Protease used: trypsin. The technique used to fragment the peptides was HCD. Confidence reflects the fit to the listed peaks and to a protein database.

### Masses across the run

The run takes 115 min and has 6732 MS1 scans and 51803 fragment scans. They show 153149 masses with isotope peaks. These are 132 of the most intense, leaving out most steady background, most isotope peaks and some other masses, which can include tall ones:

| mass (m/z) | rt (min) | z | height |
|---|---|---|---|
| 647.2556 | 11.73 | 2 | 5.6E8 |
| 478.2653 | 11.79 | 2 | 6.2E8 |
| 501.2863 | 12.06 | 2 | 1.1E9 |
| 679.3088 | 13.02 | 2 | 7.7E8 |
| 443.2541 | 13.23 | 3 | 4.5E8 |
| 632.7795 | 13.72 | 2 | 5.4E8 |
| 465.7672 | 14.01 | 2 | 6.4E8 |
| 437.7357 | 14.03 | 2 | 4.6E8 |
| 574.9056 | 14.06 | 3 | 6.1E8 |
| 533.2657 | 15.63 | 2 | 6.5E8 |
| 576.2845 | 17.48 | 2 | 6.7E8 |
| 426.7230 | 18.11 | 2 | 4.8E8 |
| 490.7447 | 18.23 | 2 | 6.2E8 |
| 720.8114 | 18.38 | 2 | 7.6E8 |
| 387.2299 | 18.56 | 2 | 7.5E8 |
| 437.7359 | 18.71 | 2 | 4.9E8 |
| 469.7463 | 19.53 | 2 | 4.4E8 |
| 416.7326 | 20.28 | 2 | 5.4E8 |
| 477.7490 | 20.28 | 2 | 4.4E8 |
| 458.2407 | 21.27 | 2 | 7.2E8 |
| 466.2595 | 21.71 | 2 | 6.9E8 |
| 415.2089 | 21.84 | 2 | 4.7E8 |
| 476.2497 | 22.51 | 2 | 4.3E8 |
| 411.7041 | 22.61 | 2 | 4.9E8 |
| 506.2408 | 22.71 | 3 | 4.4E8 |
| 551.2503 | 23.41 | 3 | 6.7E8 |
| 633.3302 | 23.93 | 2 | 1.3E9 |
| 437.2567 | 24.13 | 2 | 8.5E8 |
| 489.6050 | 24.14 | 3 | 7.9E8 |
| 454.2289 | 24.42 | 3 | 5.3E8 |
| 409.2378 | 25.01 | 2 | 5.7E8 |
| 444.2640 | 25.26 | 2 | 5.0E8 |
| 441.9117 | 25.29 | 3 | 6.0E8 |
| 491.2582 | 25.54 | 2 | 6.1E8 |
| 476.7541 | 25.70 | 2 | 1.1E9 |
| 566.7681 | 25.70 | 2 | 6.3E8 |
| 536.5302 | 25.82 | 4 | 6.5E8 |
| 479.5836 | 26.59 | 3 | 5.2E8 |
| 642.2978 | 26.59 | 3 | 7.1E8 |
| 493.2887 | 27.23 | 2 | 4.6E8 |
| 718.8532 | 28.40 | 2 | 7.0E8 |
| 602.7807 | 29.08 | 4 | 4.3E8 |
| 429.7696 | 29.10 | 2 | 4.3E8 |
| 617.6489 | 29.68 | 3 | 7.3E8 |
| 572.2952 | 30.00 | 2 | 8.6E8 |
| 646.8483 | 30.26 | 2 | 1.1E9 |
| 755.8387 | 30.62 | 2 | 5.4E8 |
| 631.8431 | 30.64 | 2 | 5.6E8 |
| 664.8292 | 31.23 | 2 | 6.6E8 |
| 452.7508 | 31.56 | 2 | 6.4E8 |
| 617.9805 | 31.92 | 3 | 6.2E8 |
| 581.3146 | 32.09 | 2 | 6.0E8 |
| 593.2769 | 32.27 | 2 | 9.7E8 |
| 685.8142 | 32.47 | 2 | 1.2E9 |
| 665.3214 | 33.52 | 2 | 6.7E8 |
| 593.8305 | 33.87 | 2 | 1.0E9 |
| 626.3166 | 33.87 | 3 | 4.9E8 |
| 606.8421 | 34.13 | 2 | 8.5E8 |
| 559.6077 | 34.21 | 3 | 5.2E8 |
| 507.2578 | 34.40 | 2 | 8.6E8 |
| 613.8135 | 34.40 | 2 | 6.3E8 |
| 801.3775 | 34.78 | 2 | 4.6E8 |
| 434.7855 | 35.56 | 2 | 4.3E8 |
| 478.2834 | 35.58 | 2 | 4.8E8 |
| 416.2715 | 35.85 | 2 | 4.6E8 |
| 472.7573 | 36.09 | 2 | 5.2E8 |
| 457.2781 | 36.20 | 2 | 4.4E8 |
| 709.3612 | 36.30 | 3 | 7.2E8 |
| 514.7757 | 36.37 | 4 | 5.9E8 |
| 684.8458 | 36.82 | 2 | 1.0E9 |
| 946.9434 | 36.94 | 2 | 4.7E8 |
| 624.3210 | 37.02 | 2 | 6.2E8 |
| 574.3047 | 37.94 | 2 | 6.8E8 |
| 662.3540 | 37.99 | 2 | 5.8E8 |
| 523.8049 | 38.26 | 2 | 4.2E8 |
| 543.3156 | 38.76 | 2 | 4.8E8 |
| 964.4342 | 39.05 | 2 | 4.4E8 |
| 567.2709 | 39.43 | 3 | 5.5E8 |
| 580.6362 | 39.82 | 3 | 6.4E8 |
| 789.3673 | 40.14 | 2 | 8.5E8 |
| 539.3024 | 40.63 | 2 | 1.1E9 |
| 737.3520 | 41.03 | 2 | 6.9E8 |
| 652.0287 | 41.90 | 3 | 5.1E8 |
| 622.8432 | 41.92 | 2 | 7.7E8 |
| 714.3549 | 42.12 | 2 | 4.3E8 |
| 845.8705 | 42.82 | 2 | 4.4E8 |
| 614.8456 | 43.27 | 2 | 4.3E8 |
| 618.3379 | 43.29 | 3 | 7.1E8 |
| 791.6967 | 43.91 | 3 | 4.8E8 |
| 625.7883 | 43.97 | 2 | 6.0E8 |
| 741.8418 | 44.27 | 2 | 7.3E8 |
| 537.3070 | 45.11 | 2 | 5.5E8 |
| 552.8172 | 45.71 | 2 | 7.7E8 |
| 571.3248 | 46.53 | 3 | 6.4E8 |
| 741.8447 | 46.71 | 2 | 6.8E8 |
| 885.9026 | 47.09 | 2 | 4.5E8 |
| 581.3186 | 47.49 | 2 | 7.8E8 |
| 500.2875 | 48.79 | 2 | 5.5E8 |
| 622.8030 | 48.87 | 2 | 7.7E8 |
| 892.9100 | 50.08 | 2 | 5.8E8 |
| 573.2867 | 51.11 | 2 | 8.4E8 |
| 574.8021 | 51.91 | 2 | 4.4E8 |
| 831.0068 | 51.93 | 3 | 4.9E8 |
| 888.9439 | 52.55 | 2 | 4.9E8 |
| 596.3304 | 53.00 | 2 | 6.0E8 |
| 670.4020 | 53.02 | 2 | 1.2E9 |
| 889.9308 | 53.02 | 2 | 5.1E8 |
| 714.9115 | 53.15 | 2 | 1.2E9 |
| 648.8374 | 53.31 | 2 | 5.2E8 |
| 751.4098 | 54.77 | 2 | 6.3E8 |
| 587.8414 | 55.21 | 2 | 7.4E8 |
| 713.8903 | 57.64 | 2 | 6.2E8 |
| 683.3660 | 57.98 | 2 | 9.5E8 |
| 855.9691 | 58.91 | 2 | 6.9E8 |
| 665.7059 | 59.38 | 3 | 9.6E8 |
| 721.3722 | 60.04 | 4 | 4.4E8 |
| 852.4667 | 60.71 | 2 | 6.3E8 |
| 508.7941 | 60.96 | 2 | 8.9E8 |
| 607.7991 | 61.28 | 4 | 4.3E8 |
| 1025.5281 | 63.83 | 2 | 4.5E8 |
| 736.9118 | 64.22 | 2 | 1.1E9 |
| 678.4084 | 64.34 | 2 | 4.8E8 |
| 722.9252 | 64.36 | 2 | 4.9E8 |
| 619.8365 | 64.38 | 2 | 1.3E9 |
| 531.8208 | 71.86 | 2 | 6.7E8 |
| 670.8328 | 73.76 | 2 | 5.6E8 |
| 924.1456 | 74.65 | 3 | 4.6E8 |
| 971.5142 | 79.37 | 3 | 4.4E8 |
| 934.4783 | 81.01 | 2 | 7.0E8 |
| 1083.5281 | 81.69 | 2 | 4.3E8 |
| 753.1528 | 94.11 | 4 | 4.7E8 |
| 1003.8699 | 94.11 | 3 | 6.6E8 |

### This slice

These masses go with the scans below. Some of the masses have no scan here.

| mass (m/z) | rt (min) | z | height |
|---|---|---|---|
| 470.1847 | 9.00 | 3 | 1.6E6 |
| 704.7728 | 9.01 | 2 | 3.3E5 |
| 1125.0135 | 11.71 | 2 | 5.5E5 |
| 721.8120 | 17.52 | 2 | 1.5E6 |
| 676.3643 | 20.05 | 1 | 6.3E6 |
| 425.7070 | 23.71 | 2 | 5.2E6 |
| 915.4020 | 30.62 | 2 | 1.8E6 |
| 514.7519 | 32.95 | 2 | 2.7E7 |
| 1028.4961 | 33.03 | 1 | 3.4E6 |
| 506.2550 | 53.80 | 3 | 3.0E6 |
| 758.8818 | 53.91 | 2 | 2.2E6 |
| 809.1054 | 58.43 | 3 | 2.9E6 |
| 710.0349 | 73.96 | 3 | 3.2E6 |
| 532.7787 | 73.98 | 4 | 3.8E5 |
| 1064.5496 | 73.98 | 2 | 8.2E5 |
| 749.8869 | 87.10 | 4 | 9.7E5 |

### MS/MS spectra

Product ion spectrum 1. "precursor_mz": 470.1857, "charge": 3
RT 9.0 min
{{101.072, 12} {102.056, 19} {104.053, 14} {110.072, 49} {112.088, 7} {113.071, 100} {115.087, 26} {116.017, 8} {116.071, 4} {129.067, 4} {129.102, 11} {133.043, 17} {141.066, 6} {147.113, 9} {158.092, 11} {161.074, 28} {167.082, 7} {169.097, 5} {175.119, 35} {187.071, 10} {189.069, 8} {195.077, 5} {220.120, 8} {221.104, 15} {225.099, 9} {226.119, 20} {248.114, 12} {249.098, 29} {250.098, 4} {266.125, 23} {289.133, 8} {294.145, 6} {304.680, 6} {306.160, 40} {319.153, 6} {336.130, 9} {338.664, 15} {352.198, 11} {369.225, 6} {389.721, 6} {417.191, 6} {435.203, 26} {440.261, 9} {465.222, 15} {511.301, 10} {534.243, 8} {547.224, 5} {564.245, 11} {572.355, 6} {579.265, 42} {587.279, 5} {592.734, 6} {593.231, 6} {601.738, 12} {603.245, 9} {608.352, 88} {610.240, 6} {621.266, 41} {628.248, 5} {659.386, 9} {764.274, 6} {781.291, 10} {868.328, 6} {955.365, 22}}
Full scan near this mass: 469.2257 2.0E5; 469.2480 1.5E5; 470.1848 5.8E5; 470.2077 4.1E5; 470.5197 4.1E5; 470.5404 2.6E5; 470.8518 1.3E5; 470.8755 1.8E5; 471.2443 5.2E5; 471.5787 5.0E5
What each peak is: y1 = 175.119, y2 = 306.160, y3 = 435.203, y4 = 564.245, y5 = 621.266, y6 = 781.291, y7 = 868.328, y8 = 955.365, b2 = 189.069, b6 = 628.248, y1-NH3 = 158.092, y3-H2O = 417.191, y4-NH3 = 547.224, y6-NH3 = 764.274, y10-H2O(2+) = 601.738, b6-H2O = 610.240, a2 = 161.074, a3 = 289.133, immonium Q = 101.072, immonium E = 102.056, immonium M = 104.053, immonium H = 110.072, immonium R-NH3 = 112.088, immonium C(cam) = 133.043
Potential peptides:
  GMQHSSC[+57.0215]GEEMR, probability 99%

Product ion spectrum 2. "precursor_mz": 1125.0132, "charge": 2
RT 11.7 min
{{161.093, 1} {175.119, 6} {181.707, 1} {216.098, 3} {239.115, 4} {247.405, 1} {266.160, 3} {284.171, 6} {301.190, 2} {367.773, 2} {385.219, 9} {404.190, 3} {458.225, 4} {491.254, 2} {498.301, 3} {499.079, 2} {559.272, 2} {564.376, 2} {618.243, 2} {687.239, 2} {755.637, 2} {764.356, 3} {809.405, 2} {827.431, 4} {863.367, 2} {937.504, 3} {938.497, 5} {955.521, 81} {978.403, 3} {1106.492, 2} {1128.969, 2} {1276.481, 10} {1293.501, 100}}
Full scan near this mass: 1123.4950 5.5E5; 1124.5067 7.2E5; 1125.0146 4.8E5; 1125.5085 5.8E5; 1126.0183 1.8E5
What each peak is: none made
Potential peptides: unassigned

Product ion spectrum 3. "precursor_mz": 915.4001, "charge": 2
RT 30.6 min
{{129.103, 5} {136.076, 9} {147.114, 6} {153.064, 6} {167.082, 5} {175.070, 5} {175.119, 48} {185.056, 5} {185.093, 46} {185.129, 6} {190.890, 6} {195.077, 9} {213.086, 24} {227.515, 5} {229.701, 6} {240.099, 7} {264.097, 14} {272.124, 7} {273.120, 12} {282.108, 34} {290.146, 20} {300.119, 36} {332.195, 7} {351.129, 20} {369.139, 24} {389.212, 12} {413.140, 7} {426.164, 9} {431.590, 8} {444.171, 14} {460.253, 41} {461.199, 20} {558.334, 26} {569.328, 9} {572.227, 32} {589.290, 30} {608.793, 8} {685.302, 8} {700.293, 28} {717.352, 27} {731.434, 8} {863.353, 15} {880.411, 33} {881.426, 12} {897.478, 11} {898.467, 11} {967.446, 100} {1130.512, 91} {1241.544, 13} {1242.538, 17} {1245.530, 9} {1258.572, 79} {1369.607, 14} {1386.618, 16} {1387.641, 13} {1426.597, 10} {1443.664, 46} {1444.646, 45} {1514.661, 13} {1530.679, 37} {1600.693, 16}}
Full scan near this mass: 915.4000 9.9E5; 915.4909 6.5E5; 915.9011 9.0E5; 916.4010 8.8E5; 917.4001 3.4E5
What each peak is: y1 = 175.119, y2 = 290.146, y3 = 389.212, y4 = 460.253, y5 = 589.290, y6 = 717.352, y7 = 880.411, y8 = 967.446, y9 = 1130.512, y10 = 1258.572, y11 = 1386.618, y12 = 1443.664, y13 = 1530.679, b2 = 213.086, b3 = 300.119, b5 = 444.171, b6 = 572.227, b7 = 700.293, b8 = 863.353, y2-NH3 = 273.120, y10-NH3 = 1241.544, y11-NH3 = 1369.607, y11-NH3(2+) = 685.302, y14-NH3 = 1600.693, b2-H2O = 195.077, b3-H2O = 282.108, b4-H2O = 369.139, b5-H2O = 426.164, a2 = 185.093, a3 = 272.124, int(SS) = 175.070, immonium Y = 136.076, y10-NH3 iso1 = 1242.538
Potential peptides:
  DPSSGQQYSYQEAVDR, probability 99%

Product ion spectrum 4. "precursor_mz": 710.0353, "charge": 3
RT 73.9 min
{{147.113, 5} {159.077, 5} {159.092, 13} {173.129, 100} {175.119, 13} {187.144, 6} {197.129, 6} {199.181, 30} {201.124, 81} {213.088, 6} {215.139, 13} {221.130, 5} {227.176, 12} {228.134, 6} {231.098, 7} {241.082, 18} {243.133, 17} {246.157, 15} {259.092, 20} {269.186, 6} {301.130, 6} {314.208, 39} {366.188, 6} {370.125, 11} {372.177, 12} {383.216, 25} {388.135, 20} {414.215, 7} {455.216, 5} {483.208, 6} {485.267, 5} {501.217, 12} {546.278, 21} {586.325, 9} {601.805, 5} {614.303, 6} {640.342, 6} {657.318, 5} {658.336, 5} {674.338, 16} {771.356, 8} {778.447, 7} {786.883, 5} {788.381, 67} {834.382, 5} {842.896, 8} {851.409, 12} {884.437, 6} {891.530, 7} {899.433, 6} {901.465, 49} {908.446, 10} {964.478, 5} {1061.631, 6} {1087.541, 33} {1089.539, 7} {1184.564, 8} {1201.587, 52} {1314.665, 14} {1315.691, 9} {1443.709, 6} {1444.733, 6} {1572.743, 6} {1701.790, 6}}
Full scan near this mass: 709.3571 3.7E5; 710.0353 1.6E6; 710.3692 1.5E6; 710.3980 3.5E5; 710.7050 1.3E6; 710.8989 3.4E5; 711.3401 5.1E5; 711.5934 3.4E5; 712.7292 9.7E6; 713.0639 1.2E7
What each peak is: y1 = 175.119, y2 = 246.157, y3 = 383.216, y4 = 546.278, y5 = 674.338, y6 = 788.381, y7 = 901.465, y8 = 1087.541, y9 = 1201.587, y10 = 1314.665, y11 = 1443.709, y12 = 1572.743, y12(2+) = 786.883, y13 = 1701.790, y13(2+) = 851.409, y15(2+) = 964.478, b2 = 201.124, b3 = 314.208, y3-NH3 = 366.188, y5-NH3 = 657.318, y6-NH3 = 771.356, y7-NH3 = 884.437, y9-NH3 = 1184.564, y13-NH3(2+) = 842.896, y14-NH3(2+) = 899.433, a2 = 173.129, int(LL-CO) = 199.181, int(IE-CO) = 215.139, int(LL) = 227.176, int(IN) = 228.134, int(EE-CO) = 231.098, int(EE-H2O) = 241.082, int(IE) = 243.133, int(EE) = 259.092, int(NW) = 301.130, int(EEE-H2O) = 370.125, int(IEE) = 372.177, int(EEE) = 388.135, int(INW) = 414.215, int(IEEE) = 501.217, immonium W = 159.092
Potential peptides:
  SLLIEEEINWLNQYHAR, probability 99%

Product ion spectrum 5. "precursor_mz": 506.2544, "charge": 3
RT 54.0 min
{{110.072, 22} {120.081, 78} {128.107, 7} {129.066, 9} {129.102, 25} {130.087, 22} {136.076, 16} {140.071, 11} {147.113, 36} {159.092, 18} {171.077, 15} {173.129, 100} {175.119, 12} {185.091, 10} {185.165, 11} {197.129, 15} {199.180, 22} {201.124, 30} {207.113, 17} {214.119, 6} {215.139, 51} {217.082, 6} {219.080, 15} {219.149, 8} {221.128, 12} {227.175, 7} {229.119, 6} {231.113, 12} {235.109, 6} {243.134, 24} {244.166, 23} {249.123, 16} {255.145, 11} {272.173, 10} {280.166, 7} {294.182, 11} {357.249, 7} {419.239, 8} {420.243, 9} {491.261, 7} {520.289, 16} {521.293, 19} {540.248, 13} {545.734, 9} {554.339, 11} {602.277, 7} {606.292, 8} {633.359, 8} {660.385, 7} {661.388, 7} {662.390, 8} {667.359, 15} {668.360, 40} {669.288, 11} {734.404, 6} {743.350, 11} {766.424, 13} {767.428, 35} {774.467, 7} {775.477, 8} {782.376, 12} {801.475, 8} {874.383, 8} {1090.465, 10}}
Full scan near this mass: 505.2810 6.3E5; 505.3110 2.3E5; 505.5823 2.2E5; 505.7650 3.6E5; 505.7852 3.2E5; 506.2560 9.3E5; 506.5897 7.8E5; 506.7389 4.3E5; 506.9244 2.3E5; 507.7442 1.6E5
What each peak is: y1 = 147.113, y4 = 491.261, y5 = 606.292, y6 = 743.350, y7 = 874.383, y9 = 1090.465, y9(2+) = 545.734, y10(2+) = 602.277, b2 = 201.124, y1-H2O = 129.102, y1-NH3 = 130.087, a2 = 173.129, immonium H = 110.072, immonium W = 159.092
Potential peptides:
  SLLLDTMHDASWK, probability 99%

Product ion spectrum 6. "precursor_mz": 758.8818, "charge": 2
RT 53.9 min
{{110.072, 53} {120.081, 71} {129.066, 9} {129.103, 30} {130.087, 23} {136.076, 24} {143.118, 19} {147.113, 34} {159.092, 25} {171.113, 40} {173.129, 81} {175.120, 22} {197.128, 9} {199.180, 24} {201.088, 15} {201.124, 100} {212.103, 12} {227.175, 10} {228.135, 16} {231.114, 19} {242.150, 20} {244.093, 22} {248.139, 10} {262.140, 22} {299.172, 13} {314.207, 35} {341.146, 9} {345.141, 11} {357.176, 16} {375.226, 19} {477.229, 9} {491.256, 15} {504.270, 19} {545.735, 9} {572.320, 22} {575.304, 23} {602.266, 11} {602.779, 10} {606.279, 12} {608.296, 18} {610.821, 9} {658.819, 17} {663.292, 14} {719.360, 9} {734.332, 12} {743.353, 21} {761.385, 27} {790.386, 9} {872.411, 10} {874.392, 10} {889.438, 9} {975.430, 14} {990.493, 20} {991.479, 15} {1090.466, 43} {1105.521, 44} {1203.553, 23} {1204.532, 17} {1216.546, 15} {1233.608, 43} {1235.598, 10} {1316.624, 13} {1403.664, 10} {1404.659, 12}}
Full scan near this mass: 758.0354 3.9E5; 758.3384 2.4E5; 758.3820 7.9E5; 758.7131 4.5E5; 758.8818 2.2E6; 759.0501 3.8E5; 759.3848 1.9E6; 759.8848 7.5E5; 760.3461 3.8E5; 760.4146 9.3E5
The same neutral mass as scan 5, in a different charge state and at about the same time. Recurring here: scan 5's y1, y4, y5, y6, y7, y9, y9(2+) and y10(2+).
What each peak is: y1 = 147.113, y4 = 491.256, y5 = 606.279, y6 = 743.353, y7 = 874.392, y8 = 975.430, y9 = 1090.466, y9(2+) = 545.735, y10 = 1203.553, y10(2+) = 602.266, y11 = 1316.624, y11(2+) = 658.819, b2 = 201.124, b3 = 314.207, y1-H2O = 129.103, y1-NH3 = 130.087, a2 = 173.129, immonium H = 110.072, immonium W = 159.092
Potential peptides:
  SLLLDTMHDASWK, probability 99%

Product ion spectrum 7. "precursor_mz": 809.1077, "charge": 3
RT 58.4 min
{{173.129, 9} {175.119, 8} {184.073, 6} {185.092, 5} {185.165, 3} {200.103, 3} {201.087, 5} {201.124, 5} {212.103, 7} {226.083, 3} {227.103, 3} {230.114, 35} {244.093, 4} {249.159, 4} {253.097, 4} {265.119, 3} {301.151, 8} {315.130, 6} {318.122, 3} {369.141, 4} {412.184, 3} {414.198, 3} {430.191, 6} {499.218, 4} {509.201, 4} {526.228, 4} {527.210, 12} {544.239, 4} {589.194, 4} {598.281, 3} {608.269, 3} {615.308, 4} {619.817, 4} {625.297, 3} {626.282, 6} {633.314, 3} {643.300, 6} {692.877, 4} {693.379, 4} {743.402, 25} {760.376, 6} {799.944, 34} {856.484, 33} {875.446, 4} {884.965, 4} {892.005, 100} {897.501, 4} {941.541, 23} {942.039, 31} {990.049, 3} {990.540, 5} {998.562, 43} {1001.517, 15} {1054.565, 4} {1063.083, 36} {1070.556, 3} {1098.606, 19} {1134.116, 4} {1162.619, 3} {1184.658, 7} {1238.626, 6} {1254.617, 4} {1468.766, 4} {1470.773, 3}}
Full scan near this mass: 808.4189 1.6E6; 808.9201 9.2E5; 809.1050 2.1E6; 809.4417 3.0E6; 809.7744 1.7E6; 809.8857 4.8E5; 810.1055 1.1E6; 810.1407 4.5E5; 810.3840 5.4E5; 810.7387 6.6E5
What each peak is: y1 = 175.119, y5 = 633.314, y9 = 1001.517, y12(2+) = 692.877, y13(2+) = 743.402, y14(2+) = 799.944, y15(2+) = 856.484, y16(2+) = 892.005, y17(2+) = 941.541, y18(2+) = 998.562, y19(2+) = 1063.083, y20(2+) = 1098.606, y21(2+) = 1134.116, y22(2+) = 1162.619, b3 = 230.114, b4 = 301.151, b5 = 430.191, b6 = 544.239, b7 = 643.300, y2-NH3 = 318.122, y13-NH3 = 1468.766, y18-NH3(2+) = 990.049, y19-NH3(2+) = 1054.565, b3-H2O = 212.103, b5-H2O = 412.184, b6-H2O = 526.228, b6-NH3 = 527.210, b7-H2O = 625.297, b7-NH3 = 626.282, a7 = 615.308, int(PS) = 185.092, int(GAA) = 200.103, int(AE) = 201.087, int(EN-H2O) = 226.083, int(EN) = 244.093, int(AEN) = 315.130, int(AENV) = 414.198, y12(2+) iso1 = 693.379, y17(2+) iso1 = 942.039
Potential peptides:
  TGAAENVALITLNRPSALNALC[+57.0215]R, probability 99%

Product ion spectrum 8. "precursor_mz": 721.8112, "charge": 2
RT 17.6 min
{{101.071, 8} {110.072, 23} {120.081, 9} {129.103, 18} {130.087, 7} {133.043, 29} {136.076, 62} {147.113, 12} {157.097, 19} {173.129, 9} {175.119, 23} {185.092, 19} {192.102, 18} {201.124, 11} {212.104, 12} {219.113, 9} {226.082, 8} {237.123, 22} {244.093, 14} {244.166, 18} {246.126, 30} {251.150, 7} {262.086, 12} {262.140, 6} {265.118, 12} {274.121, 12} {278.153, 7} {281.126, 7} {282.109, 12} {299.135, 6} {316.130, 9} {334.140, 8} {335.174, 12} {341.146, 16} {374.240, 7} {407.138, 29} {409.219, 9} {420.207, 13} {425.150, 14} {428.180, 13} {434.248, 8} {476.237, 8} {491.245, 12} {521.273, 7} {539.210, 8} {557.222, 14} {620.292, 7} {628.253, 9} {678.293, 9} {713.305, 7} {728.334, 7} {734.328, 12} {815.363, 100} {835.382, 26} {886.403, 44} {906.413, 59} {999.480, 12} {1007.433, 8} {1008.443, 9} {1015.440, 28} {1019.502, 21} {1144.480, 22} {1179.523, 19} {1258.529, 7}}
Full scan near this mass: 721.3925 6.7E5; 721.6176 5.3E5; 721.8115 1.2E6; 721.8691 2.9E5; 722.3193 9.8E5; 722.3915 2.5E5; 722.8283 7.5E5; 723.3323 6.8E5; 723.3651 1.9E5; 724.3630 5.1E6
What each peak is: y1 = 175.119, y7 = 815.363, y8 = 886.403, y9 = 1015.440, y10 = 1144.480, y11 = 1258.529, y12(2+) = 678.293, b2 = 185.092, b3 = 299.135, b4 = 428.180, b5 = 557.222, b6 = 628.253, b3-H2O = 281.126, b3-NH3 = 282.109, b5-H2O = 539.210, a2 = 157.097, precursor-NH3(2+) = 713.305, int(PNE) = 341.146, int(SGMM) = 407.138, immonium H = 110.072
Potential peptides:
  SPNEEAPSGMMHR, probability 99%

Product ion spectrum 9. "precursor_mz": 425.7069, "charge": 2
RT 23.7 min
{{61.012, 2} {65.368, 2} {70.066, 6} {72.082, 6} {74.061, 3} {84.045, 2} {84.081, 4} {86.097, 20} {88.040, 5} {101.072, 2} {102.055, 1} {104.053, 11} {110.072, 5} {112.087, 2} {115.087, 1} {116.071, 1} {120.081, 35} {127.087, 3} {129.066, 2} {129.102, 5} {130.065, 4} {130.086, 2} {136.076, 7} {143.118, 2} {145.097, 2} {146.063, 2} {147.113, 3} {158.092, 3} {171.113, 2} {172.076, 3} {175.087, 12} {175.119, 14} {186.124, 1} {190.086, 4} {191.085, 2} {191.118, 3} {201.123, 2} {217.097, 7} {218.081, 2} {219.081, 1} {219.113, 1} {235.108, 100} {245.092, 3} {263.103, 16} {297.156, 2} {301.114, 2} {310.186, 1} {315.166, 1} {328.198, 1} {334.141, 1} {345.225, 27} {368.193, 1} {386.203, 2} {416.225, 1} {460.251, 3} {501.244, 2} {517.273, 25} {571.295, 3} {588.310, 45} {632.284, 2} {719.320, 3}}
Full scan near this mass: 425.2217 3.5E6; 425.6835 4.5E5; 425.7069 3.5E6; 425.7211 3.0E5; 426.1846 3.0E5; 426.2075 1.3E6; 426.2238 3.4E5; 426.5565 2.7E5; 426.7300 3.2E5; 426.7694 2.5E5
What each peak is: y1 = 175.119, y3 = 345.225, y4 = 460.251, y5 = 517.273, y6 = 588.310, y7(2+) = 368.193, b2 = 263.103, b3 = 334.141, y1-NH3 = 158.092, y3-NH3 = 328.198, b2-H2O = 245.092, a1 = 88.040, a2 = 235.108, int(AG-CO) = 101.072, int(AG) = 129.066, int(GI-CO) = 143.118, int(GI) = 171.113, int(FA-CO) = 191.118, int(FA) = 219.113, int(AGDG) = 301.114, immonium L/I = 86.097, immonium R-NH3 = 112.087, immonium F = 120.081
Potential peptides:
  DFAGDGIR, probability 99%

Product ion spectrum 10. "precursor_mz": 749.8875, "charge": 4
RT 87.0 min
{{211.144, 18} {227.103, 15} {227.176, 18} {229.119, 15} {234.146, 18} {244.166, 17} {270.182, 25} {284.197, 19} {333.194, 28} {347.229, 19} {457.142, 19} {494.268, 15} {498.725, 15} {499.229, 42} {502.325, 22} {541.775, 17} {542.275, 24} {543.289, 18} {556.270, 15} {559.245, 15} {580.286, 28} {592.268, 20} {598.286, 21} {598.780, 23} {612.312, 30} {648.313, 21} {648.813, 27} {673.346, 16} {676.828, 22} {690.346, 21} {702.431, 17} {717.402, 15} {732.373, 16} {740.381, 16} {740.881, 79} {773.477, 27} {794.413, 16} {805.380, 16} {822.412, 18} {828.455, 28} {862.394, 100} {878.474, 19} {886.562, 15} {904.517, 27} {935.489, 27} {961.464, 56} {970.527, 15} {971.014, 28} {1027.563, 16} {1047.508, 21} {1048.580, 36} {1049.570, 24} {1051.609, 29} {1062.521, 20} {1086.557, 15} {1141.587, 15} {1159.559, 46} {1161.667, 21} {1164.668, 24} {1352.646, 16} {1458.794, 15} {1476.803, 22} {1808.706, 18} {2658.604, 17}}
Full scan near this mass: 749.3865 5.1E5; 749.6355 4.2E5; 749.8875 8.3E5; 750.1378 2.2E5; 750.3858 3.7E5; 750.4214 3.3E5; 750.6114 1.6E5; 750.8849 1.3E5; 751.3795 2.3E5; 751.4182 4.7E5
What each peak is: y2 = 333.194, y5 = 690.346, y6 = 805.380, y7 = 862.394, y8 = 961.464, y9 = 1062.521, y10 = 1159.559, y10(2+) = 580.286, b2 = 227.176, b8 = 878.474, b9 = 935.489, b10 = 1048.580, b11 = 1161.667, b14 = 1476.803, y4-H2O = 559.245, b14-H2O = 1458.794, int(GIL) = 284.197
Potential peptides:
  LLDNVSVHGILLDSIMDPTVGDLDEWK isolated at M+2, probability 99%

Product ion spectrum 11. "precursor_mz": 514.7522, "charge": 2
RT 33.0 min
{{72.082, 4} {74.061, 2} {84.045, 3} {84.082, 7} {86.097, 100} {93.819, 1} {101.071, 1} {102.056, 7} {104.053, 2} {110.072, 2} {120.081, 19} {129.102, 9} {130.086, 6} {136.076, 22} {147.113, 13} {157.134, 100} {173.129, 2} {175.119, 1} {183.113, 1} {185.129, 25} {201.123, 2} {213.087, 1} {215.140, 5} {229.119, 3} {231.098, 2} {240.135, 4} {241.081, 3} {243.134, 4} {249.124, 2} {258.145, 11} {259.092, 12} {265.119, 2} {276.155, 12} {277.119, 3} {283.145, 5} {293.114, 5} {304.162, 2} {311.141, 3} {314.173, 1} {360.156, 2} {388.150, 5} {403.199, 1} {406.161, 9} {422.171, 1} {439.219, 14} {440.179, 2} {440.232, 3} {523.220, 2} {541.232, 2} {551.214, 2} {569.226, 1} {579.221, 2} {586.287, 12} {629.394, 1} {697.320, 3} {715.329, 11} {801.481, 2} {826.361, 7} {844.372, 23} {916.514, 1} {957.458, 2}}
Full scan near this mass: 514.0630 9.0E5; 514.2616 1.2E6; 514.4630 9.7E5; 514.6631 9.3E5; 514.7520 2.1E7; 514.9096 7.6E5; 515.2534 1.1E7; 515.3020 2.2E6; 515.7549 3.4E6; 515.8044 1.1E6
What each peak is: y1 = 147.113, y2 = 276.155, y3 = 439.219, y4 = 586.287, y5 = 715.329, y6 = 844.372, y7 = 957.458, b2 = 185.129, b3 = 314.173, y1-H2O = 129.102, y1-NH3 = 130.086, y2-H2O = 258.145, y5-H2O = 697.320, y6-H2O = 826.361, a2 = 157.134, int(LE-CO) = 215.140, int(EE-CO) = 231.098, int(EE-H2O) = 241.081, int(LE) = 243.134, int(EF-CO) = 249.124, int(EE) = 259.092, int(YE-CO) = 265.119, int(EF) = 277.119, int(FY-CO) = 283.145, int(YE) = 293.114, int(FY) = 311.141, int(EEF-H2O) = 388.150, int(EEF) = 406.161, int(EFY-H2O) = 422.171, int(EFY) = 440.179, int(EEFY) = 569.226, immonium E-H2O = 84.045, immonium K-NH3 = 84.082, immonium L/I = 86.097, immonium E = 102.056, immonium F = 120.081, immonium Y = 136.076
Potential peptides:
  ALEEFYEK, probability 99%

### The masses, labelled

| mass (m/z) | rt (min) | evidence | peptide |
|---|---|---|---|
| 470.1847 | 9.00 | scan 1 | GMQHSSC[+57.0215]GEEMR |
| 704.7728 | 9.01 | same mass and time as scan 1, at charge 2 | GMQHSSC[+57.0215]GEEMR |
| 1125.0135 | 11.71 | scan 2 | unknown |
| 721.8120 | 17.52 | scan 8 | SPNEEAPSGMMHR |
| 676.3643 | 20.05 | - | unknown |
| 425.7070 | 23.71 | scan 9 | DFAGDGIR |
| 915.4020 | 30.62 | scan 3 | DPSSGQQYSYQEAVDR |
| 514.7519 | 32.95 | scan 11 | ALEEFYEK |
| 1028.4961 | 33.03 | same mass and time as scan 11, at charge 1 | ALEEFYEK |
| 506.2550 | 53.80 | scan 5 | SLLLDTMHDASWK |
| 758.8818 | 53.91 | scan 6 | SLLLDTMHDASWK |
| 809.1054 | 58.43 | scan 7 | TGAAENVALITLNRPSALNALC[+57.0215]R |
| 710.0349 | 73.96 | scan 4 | SLLIEEEINWLNQYHAR |
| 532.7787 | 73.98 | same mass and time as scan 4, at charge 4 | SLLIEEEINWLNQYHAR |
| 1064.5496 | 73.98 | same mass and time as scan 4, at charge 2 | SLLIEEEINWLNQYHAR |
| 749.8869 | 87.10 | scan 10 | LLDNVSVHGILLDSIMDPTVGDLDEWK isolated at M+2 |